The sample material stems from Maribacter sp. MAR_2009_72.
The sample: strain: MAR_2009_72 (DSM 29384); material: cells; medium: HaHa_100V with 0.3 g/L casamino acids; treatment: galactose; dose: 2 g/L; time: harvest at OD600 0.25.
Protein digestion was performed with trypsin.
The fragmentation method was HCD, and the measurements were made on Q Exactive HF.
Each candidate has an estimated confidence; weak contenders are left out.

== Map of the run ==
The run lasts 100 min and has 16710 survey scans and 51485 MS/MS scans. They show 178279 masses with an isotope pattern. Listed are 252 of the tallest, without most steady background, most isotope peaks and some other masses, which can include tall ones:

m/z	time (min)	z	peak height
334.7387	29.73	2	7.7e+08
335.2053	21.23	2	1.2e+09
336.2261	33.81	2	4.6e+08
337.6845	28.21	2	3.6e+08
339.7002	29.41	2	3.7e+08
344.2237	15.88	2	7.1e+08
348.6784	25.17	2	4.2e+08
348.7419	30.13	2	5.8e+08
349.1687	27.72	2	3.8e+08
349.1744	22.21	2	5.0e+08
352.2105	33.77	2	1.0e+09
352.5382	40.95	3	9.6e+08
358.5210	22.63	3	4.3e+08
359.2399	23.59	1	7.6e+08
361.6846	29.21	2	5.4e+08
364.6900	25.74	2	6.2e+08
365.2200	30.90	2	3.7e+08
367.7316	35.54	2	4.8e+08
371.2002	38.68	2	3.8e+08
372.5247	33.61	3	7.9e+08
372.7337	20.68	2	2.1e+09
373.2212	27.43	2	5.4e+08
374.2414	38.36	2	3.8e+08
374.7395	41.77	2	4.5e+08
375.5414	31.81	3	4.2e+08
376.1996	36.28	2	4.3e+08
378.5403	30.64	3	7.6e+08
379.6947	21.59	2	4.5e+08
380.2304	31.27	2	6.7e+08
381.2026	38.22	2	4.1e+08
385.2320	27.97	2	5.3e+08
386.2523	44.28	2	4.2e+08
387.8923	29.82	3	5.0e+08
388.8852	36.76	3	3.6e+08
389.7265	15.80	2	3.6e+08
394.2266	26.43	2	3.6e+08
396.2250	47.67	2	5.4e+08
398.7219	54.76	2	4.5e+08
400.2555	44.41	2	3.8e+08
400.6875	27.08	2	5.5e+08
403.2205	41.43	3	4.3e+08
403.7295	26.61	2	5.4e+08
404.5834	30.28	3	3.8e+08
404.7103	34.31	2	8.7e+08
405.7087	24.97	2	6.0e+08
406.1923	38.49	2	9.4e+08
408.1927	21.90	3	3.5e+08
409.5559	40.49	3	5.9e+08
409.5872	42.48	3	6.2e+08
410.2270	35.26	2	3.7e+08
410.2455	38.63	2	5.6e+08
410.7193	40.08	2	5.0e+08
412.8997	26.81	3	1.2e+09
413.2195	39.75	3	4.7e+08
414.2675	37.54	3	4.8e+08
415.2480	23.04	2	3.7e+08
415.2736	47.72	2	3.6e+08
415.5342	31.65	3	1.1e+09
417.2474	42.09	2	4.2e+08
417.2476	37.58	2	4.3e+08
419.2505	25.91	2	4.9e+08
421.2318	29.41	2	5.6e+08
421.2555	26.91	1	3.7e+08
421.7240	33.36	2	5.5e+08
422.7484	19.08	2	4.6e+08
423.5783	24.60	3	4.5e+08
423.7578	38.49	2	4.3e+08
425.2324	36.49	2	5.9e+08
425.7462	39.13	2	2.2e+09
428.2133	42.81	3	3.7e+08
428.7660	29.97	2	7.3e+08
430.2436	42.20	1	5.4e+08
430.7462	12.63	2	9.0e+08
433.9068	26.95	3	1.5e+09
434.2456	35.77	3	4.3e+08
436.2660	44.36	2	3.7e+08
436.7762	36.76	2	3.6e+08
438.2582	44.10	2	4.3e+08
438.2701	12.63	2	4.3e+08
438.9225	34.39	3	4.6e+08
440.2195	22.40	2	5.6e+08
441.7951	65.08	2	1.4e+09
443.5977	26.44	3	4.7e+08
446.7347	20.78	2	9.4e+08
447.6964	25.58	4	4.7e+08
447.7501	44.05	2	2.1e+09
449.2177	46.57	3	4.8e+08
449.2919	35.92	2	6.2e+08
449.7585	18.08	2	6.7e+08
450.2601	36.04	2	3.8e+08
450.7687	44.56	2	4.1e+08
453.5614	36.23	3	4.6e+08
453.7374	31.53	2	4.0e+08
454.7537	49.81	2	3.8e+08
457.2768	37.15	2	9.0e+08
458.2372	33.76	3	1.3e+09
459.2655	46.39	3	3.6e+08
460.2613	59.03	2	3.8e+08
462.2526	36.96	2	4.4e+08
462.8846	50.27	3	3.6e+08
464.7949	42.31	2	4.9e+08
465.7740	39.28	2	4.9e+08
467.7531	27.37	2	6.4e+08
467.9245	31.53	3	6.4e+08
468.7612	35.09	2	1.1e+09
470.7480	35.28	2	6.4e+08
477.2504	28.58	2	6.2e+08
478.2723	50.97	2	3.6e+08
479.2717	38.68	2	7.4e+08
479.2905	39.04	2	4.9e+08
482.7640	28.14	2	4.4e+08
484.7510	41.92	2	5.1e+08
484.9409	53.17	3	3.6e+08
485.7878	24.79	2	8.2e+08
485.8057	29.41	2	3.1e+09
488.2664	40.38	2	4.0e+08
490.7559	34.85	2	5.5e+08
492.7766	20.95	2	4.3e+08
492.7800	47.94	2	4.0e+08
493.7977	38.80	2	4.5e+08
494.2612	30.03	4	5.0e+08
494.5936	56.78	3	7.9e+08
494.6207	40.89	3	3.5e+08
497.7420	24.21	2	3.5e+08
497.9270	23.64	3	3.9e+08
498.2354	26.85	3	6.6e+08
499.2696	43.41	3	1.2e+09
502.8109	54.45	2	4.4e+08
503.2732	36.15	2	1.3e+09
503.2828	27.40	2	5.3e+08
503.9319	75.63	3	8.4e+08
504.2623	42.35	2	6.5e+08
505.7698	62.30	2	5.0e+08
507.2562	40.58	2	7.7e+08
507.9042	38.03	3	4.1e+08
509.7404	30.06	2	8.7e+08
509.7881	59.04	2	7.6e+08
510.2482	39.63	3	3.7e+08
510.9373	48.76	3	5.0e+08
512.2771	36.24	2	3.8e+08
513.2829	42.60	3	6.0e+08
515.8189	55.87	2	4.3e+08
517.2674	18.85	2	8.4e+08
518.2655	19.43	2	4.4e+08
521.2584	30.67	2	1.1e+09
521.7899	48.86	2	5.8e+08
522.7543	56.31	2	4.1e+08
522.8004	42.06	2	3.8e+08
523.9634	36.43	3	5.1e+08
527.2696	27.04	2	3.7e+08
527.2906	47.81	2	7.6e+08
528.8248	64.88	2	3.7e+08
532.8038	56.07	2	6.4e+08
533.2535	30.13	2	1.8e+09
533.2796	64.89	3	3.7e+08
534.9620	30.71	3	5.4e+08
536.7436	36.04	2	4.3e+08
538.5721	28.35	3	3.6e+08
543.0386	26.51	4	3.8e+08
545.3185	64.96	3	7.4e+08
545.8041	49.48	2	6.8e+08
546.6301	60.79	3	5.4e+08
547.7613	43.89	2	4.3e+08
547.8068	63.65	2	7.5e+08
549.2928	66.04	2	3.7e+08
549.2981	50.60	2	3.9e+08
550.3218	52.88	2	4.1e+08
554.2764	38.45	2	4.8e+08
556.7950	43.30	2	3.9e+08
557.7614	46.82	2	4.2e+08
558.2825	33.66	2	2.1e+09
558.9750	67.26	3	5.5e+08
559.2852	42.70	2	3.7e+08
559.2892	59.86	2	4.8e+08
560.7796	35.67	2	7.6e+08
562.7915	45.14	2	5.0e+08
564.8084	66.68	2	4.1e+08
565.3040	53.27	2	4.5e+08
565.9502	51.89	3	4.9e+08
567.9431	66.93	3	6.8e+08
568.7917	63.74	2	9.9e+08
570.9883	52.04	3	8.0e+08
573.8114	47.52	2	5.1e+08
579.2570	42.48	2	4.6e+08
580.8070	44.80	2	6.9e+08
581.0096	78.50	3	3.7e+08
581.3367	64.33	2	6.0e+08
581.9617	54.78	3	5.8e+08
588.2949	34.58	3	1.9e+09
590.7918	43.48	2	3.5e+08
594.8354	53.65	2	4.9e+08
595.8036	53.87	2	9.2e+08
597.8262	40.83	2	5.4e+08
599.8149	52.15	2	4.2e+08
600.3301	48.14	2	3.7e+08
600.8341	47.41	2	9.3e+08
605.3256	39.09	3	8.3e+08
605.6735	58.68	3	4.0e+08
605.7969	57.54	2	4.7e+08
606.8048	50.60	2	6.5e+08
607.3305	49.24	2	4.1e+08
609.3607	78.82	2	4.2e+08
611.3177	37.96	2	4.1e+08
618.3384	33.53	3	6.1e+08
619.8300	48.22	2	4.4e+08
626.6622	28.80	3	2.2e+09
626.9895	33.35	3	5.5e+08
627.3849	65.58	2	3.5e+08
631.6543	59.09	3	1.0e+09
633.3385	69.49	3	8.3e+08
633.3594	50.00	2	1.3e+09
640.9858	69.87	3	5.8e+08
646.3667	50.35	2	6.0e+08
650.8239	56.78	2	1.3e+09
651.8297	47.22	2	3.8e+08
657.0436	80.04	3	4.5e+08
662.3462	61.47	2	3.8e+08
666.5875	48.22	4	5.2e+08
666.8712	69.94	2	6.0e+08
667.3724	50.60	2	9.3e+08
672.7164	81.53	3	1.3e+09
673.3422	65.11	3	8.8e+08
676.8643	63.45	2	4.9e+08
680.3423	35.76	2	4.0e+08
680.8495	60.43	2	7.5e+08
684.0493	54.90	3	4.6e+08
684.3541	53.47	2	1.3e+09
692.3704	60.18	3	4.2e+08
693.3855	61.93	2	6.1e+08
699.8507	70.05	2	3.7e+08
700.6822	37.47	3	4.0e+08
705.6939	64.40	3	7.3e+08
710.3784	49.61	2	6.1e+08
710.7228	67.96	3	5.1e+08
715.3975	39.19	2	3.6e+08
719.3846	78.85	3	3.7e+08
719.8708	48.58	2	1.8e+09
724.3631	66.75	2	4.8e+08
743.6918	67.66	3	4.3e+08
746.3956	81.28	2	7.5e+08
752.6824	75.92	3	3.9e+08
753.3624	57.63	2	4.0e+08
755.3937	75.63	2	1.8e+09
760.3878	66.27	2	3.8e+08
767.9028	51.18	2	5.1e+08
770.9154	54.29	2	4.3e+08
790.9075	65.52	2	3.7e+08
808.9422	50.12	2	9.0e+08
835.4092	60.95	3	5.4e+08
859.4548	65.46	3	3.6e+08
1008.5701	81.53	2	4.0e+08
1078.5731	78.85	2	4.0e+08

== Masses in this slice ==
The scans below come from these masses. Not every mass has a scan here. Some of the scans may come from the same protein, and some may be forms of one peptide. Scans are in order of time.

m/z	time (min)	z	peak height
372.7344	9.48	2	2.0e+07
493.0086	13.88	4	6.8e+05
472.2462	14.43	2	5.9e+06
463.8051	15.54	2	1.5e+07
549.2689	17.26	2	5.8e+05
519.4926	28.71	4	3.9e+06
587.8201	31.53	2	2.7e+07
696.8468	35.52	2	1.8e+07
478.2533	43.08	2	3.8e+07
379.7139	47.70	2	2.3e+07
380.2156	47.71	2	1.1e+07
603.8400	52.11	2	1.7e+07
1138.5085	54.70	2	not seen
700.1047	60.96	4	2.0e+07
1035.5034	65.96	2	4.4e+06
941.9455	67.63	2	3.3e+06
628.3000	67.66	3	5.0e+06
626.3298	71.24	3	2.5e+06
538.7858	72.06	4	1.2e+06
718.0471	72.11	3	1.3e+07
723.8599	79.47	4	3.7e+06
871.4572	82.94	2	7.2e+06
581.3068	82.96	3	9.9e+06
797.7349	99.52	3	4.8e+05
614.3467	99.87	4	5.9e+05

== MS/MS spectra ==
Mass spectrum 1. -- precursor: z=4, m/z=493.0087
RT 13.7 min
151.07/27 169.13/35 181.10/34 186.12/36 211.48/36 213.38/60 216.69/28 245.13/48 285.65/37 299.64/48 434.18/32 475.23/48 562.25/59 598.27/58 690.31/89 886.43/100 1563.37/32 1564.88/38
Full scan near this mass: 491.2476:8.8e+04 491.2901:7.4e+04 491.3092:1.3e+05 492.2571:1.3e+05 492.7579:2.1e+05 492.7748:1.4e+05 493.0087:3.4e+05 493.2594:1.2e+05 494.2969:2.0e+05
Hits: {"SKNMHVVTGKPVGAGGSEGR picked at isotope +1": "90%"}
Peak identities: y3^2+ (181.10), int. GK (186.12), b5^2+ (299.64), y6 (562.25), b5 (598.27), y8 (690.31), y10 (886.43)

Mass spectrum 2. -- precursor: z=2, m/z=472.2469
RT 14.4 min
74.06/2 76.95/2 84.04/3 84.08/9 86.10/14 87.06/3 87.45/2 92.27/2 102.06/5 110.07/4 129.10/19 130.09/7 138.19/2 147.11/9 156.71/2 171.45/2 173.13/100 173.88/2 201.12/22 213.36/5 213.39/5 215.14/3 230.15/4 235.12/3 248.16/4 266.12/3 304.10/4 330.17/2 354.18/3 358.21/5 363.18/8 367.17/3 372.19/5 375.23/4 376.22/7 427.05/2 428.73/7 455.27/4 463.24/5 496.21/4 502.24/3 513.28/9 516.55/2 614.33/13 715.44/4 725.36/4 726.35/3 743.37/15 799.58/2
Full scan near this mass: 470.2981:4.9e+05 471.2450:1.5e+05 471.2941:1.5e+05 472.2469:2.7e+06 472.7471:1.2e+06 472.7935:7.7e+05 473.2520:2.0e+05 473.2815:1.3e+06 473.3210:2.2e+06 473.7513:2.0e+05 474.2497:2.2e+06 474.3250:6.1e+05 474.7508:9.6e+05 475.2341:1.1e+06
Hits: {"SLETHQTK": "99%"}
Peak identities: imm T (74.06), imm E-H2O (84.04), imm K-NH3 (84.08), imm L/I (86.10), imm E (102.06), imm H (110.07), y1-H2O (129.10), y1-NH3 (130.09), y1 (147.11), a2 (173.13), b2 (201.12), y2-H2O (230.15), y2 (248.16), int. HQ (266.12), b3 (330.17), y3-H2O (358.21), y6-H2O^2+ (363.18), int. THQ (367.17), y6^2+ (372.19), y3 (376.22), y7^2+ (428.73), precursor-H2O^2+ (463.24), int. ETHQ (496.21), y4 (513.28), y5 (614.33), y6-H2O (725.36), y6 (743.37)

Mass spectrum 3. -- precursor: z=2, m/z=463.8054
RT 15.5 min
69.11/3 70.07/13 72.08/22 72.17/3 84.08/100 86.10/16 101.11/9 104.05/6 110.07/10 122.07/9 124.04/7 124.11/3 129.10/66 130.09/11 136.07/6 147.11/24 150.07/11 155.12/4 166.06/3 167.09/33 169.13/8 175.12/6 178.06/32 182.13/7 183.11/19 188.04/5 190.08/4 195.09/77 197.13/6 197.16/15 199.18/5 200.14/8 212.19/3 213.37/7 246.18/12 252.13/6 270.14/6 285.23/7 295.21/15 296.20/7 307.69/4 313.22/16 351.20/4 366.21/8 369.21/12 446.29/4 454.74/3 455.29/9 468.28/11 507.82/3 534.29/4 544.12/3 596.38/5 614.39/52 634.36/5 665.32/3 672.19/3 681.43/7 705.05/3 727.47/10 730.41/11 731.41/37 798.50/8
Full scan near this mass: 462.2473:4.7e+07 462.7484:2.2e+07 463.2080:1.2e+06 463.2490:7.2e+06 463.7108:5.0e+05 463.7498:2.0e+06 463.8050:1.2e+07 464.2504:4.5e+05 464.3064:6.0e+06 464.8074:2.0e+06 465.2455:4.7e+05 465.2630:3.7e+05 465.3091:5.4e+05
Hits: {"KAIPATVVK": "99%"}
Peak identities: imm P (70.07), imm V (72.08), imm K-NH3 (84.08), imm L/I (86.10), a1 (101.11), y1-H2O (129.10), y1-NH3 (130.09), y1 (147.11), b2-H2O (182.13), b2-NH3 (183.11), b4-NH3^2+ (197.13), b2 (200.14), y2 (246.18), int. PAT-H2O (252.13), int. PAT (270.14), a3 (285.23), b3-H2O (295.21), b3-NH3 (296.20), y6^2+ (307.69), b3 (313.22), int. PATV (369.21), y4 (446.29), precursor-NH3^2+ (455.29), int. PATVV (468.28), y6-H2O (596.38), y6 (614.39), b7 (681.43), y7 (727.47), y8 (798.50)

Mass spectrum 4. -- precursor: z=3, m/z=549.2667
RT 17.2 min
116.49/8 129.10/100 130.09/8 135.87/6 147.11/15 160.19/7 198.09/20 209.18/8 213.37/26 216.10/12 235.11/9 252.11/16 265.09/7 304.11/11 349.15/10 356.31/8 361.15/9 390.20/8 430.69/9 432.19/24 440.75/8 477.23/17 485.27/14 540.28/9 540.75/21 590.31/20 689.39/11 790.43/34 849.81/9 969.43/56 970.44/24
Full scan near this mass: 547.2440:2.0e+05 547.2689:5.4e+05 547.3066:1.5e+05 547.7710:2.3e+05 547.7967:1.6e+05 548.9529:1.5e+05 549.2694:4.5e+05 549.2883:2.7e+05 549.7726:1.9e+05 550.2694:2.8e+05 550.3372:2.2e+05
Hits: unidentified

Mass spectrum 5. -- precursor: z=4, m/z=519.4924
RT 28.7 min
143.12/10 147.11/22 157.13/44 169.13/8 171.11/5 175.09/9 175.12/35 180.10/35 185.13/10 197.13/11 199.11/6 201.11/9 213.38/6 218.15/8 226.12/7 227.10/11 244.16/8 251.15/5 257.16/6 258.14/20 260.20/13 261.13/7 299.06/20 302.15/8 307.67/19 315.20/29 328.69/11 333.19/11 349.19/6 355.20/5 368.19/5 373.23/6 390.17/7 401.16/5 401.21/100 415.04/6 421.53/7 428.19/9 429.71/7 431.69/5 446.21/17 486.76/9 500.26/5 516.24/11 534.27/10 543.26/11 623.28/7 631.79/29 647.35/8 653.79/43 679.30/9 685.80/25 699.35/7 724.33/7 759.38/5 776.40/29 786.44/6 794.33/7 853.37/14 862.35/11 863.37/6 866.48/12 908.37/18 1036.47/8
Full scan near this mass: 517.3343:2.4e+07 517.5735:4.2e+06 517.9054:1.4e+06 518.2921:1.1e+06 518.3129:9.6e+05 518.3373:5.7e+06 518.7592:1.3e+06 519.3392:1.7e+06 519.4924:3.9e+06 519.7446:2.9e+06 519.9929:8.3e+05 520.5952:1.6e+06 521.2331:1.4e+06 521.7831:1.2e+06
Hits: {"AMKDPVGNPEKNDYDPER": "99%"}
Peak identities: a2 (175.09), y1 (175.12), y3^2+ (201.11), int. PVGN (368.19), y3 (401.21), y10^3+ (421.53), b4-H2O (428.19), b4 (446.21), y4 (516.24), b5 (543.26), y10-NH3^2+ (623.28), y10^2+ (631.79), y5 (679.30), b7 (699.35), y6 (794.33), y7 (908.37), y8 (1036.47)

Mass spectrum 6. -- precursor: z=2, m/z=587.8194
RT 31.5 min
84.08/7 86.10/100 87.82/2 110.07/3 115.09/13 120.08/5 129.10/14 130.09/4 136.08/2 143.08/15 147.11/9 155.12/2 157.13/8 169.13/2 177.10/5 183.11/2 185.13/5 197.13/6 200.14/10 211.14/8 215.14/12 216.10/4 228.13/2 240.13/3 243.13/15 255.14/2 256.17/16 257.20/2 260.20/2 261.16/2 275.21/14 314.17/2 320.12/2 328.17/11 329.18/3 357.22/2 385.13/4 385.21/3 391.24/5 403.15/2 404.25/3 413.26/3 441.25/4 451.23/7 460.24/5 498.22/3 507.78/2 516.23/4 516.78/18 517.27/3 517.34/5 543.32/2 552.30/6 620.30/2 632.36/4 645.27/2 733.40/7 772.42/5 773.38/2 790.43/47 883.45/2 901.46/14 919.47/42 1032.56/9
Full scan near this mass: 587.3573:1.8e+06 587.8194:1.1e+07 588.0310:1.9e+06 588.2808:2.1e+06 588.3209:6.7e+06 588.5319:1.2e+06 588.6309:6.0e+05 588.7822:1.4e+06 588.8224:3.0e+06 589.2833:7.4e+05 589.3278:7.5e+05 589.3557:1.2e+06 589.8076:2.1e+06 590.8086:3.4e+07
Hits: {"AAIEGTDLEKK": "99%"}
Peak identities: imm K-NH3 (84.08), imm L/I (86.10), a2 (115.09), y1-H2O (129.10), y1-NH3 (130.09), b2 (143.08), y1 (147.11), int. AI-CO (157.13), int. AI (185.13), int. IE-CO (215.14), int. IE (243.13), b3 (256.17), y2-H2O (257.20), y2 (275.21), int. AIE (314.17), a4 (357.22), b4 (385.21), int. EGTD (403.15), y3 (404.25), y8-H2O^2+ (451.23), y8^2+ (460.24), y9-H2O^2+ (507.78), y9^2+ (516.78), y4 (517.34), y10^2+ (552.30), y5 (632.36), y7-H2O (772.42), y7 (790.43), y8-H2O (901.46), y8 (919.47), y9 (1032.56)

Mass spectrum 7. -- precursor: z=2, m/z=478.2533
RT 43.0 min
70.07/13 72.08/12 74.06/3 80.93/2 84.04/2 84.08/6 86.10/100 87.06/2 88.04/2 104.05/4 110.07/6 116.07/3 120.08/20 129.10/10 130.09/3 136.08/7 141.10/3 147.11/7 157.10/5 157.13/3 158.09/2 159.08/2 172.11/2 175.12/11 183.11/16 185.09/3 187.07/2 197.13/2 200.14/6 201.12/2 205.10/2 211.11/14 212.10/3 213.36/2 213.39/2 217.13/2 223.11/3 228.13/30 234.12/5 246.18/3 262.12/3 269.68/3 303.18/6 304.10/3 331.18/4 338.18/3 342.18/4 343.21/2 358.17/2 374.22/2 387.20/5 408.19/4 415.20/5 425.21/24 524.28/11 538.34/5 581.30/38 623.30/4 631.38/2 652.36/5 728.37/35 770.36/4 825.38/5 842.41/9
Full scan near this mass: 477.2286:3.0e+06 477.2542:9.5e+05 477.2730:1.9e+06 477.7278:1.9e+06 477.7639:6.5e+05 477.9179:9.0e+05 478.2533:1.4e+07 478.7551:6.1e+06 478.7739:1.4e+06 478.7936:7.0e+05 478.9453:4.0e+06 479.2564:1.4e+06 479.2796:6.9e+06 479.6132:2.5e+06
Hits: {"LNFGVSYR": "99%"}
Peak identities: imm V (72.08), imm L/I (86.10), imm N (87.06), imm F (120.08), int. GV-CO (129.10), imm Y (136.08), int. GV (157.10), y1-NH3 (158.09), y1 (175.12), a2 (200.14), int. FG (205.10), b2-NH3 (211.11), b2 (228.13), int. NF-CO (234.12), int. NF (262.12), y2 (338.18), b3-NH3 (358.17), y3-NH3 (408.19), b4-NH3 (415.20), y3 (425.21), y4 (524.28), y5 (581.30), y6 (728.37), y7-NH3 (825.38), y7 (842.41)

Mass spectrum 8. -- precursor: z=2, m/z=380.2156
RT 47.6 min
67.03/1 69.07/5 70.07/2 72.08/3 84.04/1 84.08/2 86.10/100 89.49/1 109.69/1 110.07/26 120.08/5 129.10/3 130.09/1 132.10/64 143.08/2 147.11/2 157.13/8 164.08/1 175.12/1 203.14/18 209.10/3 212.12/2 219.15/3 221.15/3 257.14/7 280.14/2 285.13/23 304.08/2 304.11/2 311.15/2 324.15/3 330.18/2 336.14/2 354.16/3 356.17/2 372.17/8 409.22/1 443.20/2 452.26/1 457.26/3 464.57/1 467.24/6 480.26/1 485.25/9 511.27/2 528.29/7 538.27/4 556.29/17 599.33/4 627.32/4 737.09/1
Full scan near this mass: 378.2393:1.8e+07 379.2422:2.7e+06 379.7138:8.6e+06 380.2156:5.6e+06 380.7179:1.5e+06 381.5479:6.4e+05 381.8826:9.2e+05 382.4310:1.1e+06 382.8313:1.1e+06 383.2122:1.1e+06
Hits: {"HFSLAAI picked at isotope +1": "95%"}
Peak identities: imm L/I (86.10), imm H (110.07), imm F (120.08), y1 (132.10), int. AA (143.08), y2 (203.14), a2 (257.14), b2 (285.13), b3-H2O (354.16), b3 (372.17), a4 (457.26), b4-H2O (467.24), b4 (485.25), a5 (528.29), b5-H2O (538.27), b5 (556.29), a6 (599.33), b6 (627.32)

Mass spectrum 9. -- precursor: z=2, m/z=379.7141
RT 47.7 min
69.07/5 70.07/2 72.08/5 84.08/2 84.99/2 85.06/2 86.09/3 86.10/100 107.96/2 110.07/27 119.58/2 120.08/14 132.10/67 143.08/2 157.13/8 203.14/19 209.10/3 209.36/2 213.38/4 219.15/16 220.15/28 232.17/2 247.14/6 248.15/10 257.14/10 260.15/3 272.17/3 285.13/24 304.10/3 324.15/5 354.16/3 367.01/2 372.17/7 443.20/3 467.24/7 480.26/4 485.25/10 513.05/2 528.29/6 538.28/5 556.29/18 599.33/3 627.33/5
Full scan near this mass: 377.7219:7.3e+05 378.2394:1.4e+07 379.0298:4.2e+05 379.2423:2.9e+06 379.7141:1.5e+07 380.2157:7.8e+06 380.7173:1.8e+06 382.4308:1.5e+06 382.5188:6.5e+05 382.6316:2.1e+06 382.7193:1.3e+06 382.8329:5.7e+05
Hits: {"HFSLAAI": "99%"}
Peak identities: imm L/I (86.10), imm H (110.07), imm F (120.08), y1 (132.10), int. AA (143.08), y2 (203.14), a2 (257.14), b2 (285.13), b3-H2O (354.16), b3 (372.17), b4-H2O (467.24), b4 (485.25), a5 (528.29), b5-H2O (538.28), b5 (556.29), a6 (599.33), b6 (627.33)

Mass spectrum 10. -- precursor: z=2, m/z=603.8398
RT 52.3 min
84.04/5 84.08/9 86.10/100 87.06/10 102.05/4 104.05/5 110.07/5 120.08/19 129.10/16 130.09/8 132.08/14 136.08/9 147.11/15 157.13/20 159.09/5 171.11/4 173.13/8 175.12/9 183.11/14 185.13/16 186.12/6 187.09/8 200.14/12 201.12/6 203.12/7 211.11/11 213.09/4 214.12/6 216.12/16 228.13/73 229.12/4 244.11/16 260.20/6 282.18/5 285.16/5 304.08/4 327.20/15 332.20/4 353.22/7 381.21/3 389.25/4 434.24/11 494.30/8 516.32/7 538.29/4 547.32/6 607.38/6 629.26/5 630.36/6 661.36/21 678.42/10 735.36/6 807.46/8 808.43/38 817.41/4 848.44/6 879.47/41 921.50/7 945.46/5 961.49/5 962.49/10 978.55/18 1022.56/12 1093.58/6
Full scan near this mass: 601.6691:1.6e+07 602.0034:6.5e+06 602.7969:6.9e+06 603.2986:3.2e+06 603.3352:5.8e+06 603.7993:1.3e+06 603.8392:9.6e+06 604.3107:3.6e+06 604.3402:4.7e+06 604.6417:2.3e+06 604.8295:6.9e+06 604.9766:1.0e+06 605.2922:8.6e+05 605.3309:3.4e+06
Hits: {"IATNEALSFLK": "50%", "IATNEALSFIK": "50%"}
Protein: RNA polymerase subunit sigma-70 (CJ263_17595, A0A223V908, Maribacter cobaltidurans)
Peak identities (top candidate): imm E-H2O (84.04), imm K-NH3 (84.08), imm L/I (86.10), imm N (87.06), imm E (102.05), imm F (120.08), y1-H2O (129.10), y1-NH3 (130.09), y1 (147.11), a2 (157.13), b2 (185.13), y2 (260.20), y4 (494.30), y10-H2O^2+ (538.29), y5 (607.38), y6 (678.42), y7 (807.46), y8 (921.50), y9 (1022.56), y10 (1093.58)

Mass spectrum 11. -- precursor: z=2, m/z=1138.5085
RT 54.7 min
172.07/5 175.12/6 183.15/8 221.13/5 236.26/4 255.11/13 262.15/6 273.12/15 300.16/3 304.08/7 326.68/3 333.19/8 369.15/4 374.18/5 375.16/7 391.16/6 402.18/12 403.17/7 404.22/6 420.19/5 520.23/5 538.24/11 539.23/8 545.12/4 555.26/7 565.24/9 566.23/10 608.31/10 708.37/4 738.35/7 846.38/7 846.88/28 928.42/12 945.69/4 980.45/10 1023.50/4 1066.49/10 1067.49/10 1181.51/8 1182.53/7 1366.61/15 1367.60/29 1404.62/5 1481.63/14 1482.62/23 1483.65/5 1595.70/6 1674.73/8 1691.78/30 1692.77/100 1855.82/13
Hits: no confident match

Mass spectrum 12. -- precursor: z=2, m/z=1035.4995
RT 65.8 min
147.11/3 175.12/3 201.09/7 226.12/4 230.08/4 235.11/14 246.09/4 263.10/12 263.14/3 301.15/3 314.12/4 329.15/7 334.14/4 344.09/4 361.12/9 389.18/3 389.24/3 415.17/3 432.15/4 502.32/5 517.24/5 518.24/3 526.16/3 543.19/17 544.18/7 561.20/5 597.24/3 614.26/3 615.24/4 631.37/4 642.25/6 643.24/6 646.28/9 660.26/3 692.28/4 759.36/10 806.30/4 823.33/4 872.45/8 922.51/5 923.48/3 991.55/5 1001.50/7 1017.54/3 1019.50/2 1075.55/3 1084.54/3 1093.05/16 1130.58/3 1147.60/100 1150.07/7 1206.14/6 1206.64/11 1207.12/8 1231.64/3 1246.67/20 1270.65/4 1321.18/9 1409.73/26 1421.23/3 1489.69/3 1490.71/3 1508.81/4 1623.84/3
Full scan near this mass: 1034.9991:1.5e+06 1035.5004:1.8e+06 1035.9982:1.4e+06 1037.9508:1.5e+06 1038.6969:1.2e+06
Hits: {"EAMNDVYVPQYQELLEK picked at isotope +1": "99%"}
Peak identities: y1 (147.11), b2 (201.09), int. PQ (226.12), int. ND (230.08), int. MN (246.09), int. VY (263.14), b3-H2O (314.12), int. NDV (329.15), int. MND (361.12), int. PQY (389.18), y3 (389.24), y4 (502.32), int. PQYQ (517.24), b5-H2O (543.19), b5 (561.20), y5 (631.37), b6-H2O (642.25), b6-NH3 (643.24), int. PQYQE (646.28), b6 (660.26), b7-NH3 (806.30), b7 (823.33), y9-NH3 (1130.58), y9 (1147.60), y10 (1246.67), y11 (1409.73), y12 (1508.81), y13 (1623.84)

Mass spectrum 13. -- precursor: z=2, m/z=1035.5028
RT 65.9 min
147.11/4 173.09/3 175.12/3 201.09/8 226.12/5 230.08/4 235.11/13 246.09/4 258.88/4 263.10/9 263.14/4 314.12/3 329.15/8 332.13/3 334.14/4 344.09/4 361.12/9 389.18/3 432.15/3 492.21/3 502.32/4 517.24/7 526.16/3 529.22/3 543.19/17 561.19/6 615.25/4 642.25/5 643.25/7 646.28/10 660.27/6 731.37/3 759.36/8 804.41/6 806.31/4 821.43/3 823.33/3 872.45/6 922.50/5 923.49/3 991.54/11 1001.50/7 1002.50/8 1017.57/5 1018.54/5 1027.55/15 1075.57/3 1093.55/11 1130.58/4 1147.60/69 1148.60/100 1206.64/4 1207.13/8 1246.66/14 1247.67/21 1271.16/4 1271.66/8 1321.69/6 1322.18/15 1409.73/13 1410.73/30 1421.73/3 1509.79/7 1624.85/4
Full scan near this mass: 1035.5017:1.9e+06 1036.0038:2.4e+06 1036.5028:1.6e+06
Hits: {"EAMNDVYVPQYQELLEK picked at isotope +1": "99%"}
Peak identities: y1 (147.11), a2 (173.09), b2 (201.09), b3-H2O (314.12), int. NDV (329.15), b3 (332.13), int. MND (361.12), int. PQY (389.18), int. AMND (432.15), int. NDVY (492.21), y4 (502.32), int. PQYQ (517.24), b5-H2O (543.19), b5 (561.19), b6-H2O (642.25), b6-NH3 (643.25), int. PQYQE (646.28), b6 (660.27), int. PQYQEL (759.36), b7-NH3 (806.31), b7 (823.33), y9-NH3 (1130.58), y9 (1147.60), y9 iso1 (1148.60), y10 (1246.66), y10 iso1 (1247.67), y11 (1409.73), y11 iso1 (1410.73)

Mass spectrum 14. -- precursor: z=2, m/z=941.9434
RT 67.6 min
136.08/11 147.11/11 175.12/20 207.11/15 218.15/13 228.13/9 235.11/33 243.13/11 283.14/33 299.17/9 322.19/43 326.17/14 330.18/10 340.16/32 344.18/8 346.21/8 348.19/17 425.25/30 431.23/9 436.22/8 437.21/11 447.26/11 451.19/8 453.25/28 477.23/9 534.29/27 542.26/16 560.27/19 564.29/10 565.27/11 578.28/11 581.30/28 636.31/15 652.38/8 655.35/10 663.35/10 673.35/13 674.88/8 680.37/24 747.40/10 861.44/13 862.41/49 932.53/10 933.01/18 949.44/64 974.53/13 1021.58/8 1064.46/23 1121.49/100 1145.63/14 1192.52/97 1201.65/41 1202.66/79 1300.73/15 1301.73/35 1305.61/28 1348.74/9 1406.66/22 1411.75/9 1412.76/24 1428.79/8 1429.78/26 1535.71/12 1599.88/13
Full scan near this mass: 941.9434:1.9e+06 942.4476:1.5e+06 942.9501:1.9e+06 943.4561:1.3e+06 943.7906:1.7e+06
Hits: {"SFIETLAGDSPEAQDFR": "99%"}
Peak identities: y1 (175.12), a2 (207.11), b2 (235.11), int. IE (243.13), y2 (322.19), int. IET-H2O (326.17), b3-H2O (330.18), int. IET (344.18), b3 (348.19), y3 (437.21), b4 (477.23), b5-H2O (560.27), y4 (565.27), b5 (578.28), y5 (636.31), b6-H2O (673.35), y8 (949.44), y9 (1064.46), y10 (1121.49), y11 (1192.52), y12 (1305.61), y13 (1406.66), y14 (1535.71)

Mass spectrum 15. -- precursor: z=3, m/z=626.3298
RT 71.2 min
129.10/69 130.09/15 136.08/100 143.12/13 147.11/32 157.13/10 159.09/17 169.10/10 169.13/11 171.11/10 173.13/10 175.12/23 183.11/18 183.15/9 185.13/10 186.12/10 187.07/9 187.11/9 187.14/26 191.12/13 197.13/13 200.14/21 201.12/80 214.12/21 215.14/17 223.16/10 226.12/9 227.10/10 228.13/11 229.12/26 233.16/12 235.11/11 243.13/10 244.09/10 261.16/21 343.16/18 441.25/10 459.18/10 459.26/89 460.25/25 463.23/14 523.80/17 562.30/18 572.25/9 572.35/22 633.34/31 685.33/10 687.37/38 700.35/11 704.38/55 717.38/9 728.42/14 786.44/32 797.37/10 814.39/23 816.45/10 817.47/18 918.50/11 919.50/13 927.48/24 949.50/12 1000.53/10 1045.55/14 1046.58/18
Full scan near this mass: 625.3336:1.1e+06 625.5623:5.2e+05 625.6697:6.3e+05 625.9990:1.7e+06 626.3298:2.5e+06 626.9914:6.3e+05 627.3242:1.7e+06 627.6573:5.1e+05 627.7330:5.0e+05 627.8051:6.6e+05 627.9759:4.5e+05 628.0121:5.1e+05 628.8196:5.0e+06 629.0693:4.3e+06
Hits: {"DLDDLKNLYVDIPTGGK picked at isotope +1": "99%"}
Peak identities: y1-H2O (129.10), y1-NH3 (130.09), imm Y (136.08), y1 (147.11), y2-H2O (186.12), y2-NH3 (187.11), int. NL-CO (200.14), a2 (201.12), int. NL (228.13), b2 (229.12), y3 (261.16), y5-H2O (441.25), b4 (459.18), y5 (459.26), b5 (572.25), y6 (572.35), y7 (687.37), b6 (700.35), y8 (786.44), b7-NH3 (797.37), b7 (814.39), b8 (927.48), y9 (949.50), y10-NH3 (1045.55)

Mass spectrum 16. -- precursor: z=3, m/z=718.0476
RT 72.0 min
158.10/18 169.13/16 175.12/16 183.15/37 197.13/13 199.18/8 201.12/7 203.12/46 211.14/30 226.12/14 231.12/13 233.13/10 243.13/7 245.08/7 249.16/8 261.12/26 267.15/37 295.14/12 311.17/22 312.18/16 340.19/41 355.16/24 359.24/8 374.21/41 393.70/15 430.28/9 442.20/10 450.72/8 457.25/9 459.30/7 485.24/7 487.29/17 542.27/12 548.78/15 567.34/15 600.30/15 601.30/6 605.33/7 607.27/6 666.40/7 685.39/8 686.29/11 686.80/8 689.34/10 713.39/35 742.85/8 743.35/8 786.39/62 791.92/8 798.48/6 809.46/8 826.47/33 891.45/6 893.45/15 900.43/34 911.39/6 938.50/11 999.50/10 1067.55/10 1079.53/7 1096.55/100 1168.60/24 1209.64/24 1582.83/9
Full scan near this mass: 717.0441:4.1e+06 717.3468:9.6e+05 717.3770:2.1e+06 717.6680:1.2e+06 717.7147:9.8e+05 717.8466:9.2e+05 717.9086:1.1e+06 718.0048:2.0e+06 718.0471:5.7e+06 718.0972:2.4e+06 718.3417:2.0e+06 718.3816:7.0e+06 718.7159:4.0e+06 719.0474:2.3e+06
Hits: {"MVPIEPYILPVNPFTEHR": "99%"}
Peak identities: y1 (175.12), a2 (203.12), b2 (231.12), int. PVN (311.17), y2 (312.18), int. PIE (340.19), int. PYI (374.21), y6^2+ (393.70), y7^2+ (450.72), int. PYIL (487.29), y4 (542.27), y9^2+ (548.78), int. PIEPY (600.30), y5 (689.34), int. PIEPYI (713.39), y6 (786.39), y13^2+ (791.92), y7 (900.43), y8 (999.50), y9-NH3 (1079.53), y9 (1096.55), y10 (1209.64), y13 (1582.83)

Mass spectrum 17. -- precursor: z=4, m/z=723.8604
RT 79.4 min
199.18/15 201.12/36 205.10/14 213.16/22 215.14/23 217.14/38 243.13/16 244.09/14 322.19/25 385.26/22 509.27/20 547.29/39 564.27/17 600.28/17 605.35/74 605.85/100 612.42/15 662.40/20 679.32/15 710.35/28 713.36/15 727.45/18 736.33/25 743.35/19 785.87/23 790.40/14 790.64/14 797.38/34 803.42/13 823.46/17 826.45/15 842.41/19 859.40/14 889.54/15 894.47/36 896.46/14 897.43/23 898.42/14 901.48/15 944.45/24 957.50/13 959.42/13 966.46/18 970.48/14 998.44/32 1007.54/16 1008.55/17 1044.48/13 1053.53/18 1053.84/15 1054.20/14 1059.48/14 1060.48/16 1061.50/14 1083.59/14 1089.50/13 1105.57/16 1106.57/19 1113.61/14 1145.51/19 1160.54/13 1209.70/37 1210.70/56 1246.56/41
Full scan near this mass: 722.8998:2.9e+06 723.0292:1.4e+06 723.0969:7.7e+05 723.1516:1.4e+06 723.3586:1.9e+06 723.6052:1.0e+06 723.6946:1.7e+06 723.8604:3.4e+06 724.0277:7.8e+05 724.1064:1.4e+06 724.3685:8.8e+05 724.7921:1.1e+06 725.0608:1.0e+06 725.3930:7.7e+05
Hits: {"FGFDEKELLELVDNEDFKSFENVK picked at isotope +1": "60%"}
Peak identities: b2 (205.10), y12^2+ (736.33), y13^2+ (785.87), y14^2+ (842.41), y15-NH3^2+ (898.42), b8 (966.46)

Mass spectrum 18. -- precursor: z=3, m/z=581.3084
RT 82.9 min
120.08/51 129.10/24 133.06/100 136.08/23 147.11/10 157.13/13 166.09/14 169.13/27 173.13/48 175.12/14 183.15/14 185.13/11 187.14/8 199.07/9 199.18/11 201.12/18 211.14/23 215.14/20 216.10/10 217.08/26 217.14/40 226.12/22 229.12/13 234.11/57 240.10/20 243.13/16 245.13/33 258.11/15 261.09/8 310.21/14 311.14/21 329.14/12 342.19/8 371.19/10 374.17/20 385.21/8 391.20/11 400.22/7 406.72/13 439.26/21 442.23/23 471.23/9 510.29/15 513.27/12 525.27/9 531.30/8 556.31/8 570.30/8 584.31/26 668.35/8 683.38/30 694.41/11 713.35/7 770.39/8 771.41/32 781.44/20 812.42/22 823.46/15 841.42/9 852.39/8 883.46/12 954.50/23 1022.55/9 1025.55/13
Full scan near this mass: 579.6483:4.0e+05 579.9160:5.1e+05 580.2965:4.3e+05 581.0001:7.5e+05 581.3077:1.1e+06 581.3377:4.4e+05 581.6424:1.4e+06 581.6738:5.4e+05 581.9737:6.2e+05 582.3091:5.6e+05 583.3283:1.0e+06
Hits: {"IMEPLVEAAIEQALTN": "99%"}
Peak identities: y1 (133.06), y2-H2O (216.10), y2-NH3 (217.08), a2 (217.14), y2 (234.11), b2 (245.13), int. PLV (310.21), int. EQA-H2O (311.14), int. EQA (329.14), int. IEQ (371.19), b3 (374.17), int. EAAI (385.21), y4-H2O (400.22), int. EPLV (439.26), int. AIEQ (442.23), b4 (471.23), int. PLVEA (510.29), a5 (556.31), b5 (584.31), b6 (683.38), b7 (812.42), b8 (883.46), b9 (954.50)
Another precursor seems to contribute: IGFHVNIPFLVIPQF, charge 3, m/z 581.00; its peaks: y1 (166.09), y3 (391.20), b6 (668.35), b7 (781.44), b9 (1025.55)

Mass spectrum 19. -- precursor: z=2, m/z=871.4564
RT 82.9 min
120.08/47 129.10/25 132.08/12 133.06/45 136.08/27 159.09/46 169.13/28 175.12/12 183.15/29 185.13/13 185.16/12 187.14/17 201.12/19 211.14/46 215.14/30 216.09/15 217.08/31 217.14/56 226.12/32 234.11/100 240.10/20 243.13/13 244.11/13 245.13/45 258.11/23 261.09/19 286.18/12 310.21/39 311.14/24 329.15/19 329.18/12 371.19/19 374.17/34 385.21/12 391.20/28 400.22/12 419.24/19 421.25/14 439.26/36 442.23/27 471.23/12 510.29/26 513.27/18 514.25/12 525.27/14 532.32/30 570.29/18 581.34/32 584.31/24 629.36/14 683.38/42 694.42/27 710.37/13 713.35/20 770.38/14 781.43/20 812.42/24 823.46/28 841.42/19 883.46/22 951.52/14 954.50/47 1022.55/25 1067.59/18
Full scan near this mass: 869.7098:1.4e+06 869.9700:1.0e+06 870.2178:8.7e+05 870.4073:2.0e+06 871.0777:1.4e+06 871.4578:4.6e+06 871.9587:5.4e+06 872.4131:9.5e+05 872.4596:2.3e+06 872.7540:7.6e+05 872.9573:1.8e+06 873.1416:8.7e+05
Same neutral mass as scan 18, at another charge and at about the same time. Recurring here: scan 18's b4, b5, b6, b7, b8, b9, y1 and y2.
Hits: {"IMEPLVEAAIEQALTN": "99%"}
Peak identities: y1 (133.06), y2-NH3 (217.08), a2 (217.14), y2 (234.11), b2 (245.13), int. ALT (286.18), int. PLV (310.21), int. EQA-H2O (311.14), int. EQA (329.15), y3-H2O (329.18), int. IEQ (371.19), b3 (374.17), int. EAAI (385.21), y4-H2O (400.22), int. EPLV (439.26), int. AIEQ (442.23), b4 (471.23), int. PLVEA (510.29), b5 (584.31), b6 (683.38), b7 (812.42), b8 (883.46), b9 (954.50), b10 (1067.59)

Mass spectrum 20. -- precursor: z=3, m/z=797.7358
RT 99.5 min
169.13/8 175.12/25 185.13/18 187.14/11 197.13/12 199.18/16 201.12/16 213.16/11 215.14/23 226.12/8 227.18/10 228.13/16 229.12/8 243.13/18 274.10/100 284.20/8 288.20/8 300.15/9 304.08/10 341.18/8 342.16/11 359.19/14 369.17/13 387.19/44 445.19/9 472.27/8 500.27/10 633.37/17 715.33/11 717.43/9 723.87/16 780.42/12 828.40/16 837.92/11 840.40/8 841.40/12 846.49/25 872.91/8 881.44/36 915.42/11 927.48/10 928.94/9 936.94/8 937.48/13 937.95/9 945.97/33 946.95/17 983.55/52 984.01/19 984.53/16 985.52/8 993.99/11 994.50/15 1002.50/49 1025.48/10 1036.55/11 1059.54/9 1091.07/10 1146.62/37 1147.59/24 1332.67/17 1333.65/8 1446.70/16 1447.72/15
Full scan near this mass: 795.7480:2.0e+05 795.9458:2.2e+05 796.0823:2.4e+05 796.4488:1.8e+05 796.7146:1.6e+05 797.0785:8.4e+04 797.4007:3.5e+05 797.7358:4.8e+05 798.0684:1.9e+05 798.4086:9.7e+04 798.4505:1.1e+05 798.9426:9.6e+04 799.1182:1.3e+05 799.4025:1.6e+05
Hits: no peptide assigned

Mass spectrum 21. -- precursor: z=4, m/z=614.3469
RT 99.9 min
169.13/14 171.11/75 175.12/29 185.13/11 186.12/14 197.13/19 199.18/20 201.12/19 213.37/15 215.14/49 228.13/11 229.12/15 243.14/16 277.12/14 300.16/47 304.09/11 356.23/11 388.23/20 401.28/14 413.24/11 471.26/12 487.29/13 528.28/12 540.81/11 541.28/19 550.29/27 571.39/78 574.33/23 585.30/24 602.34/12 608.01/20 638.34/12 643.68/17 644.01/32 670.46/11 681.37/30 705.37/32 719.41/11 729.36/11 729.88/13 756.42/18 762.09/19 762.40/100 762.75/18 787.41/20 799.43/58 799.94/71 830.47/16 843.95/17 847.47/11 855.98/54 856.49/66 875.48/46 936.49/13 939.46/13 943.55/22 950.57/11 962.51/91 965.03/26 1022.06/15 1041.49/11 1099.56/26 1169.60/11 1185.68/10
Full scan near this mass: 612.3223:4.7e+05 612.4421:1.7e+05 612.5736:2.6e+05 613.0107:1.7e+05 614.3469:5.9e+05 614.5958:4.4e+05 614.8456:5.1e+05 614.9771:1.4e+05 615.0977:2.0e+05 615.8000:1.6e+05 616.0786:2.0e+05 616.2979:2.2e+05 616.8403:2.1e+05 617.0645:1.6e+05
Hits: {"AVEILGGKIDFVLHSIGMSVNVR": "99%"}
Peak identities: b2 (171.11), y1 (175.12), int. GK (186.12), int. SI (201.12), int. EI-CO (215.14), int. LGG (228.13), int. VE (229.12), int. EI (243.14), b3 (300.16), int. LGGK (356.23), y3 (388.23), b4 (413.24), y4 (487.29), y10-H2O^2+ (541.28), y10^2+ (550.29), y5 (574.33), y18^3+ (643.68), y19^3+ (681.37), y6 (705.37), y13^2+ (729.88), y21^3+ (762.09), y7 (762.40), y14^2+ (787.41), y15^2+ (843.95), y8 (875.48), y9 (962.51), y18^2+ (965.03), y10 (1099.56)

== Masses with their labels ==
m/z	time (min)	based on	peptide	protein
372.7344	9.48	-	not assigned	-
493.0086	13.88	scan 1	SKNMHVVTGKPVGAGGSEGR picked at isotope +1	-
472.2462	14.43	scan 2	SLETHQTK	-
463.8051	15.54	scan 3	KAIPATVVK	-
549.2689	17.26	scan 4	not assigned	-
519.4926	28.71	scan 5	AMKDPVGNPEKNDYDPER	-
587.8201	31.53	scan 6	AAIEGTDLEKK	-
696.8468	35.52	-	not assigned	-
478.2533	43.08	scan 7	LNFGVSYR	-
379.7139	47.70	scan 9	HFSLAAI	-
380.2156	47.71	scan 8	HFSLAAI picked at isotope +1	-
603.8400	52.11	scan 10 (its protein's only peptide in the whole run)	IATNEALSFLK (I or L uncertain)	RNA polymerase subunit sigma-70 (A0A223V908) (rests on one peptide)
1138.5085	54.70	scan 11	not assigned	-
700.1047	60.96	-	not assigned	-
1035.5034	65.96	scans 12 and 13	EAMNDVYVPQYQELLEK picked at isotope +1	-
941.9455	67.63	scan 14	SFIETLAGDSPEAQDFR	-
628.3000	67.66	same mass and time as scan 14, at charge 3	SFIETLAGDSPEAQDFR	-
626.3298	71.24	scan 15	DLDDLKNLYVDIPTGGK picked at isotope +1	-
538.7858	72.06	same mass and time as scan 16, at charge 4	MVPIEPYILPVNPFTEHR	-
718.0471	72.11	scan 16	MVPIEPYILPVNPFTEHR	-
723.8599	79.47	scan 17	FGFDEKELLELVDNEDFKSFENVK picked at isotope +1 (uncertain)	-
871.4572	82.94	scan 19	IMEPLVEAAIEQALTN	-
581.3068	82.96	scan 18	IMEPLVEAAIEQALTN	-
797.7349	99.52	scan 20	not assigned	-
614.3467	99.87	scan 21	AVEILGGKIDFVLHSIGMSVNVR	-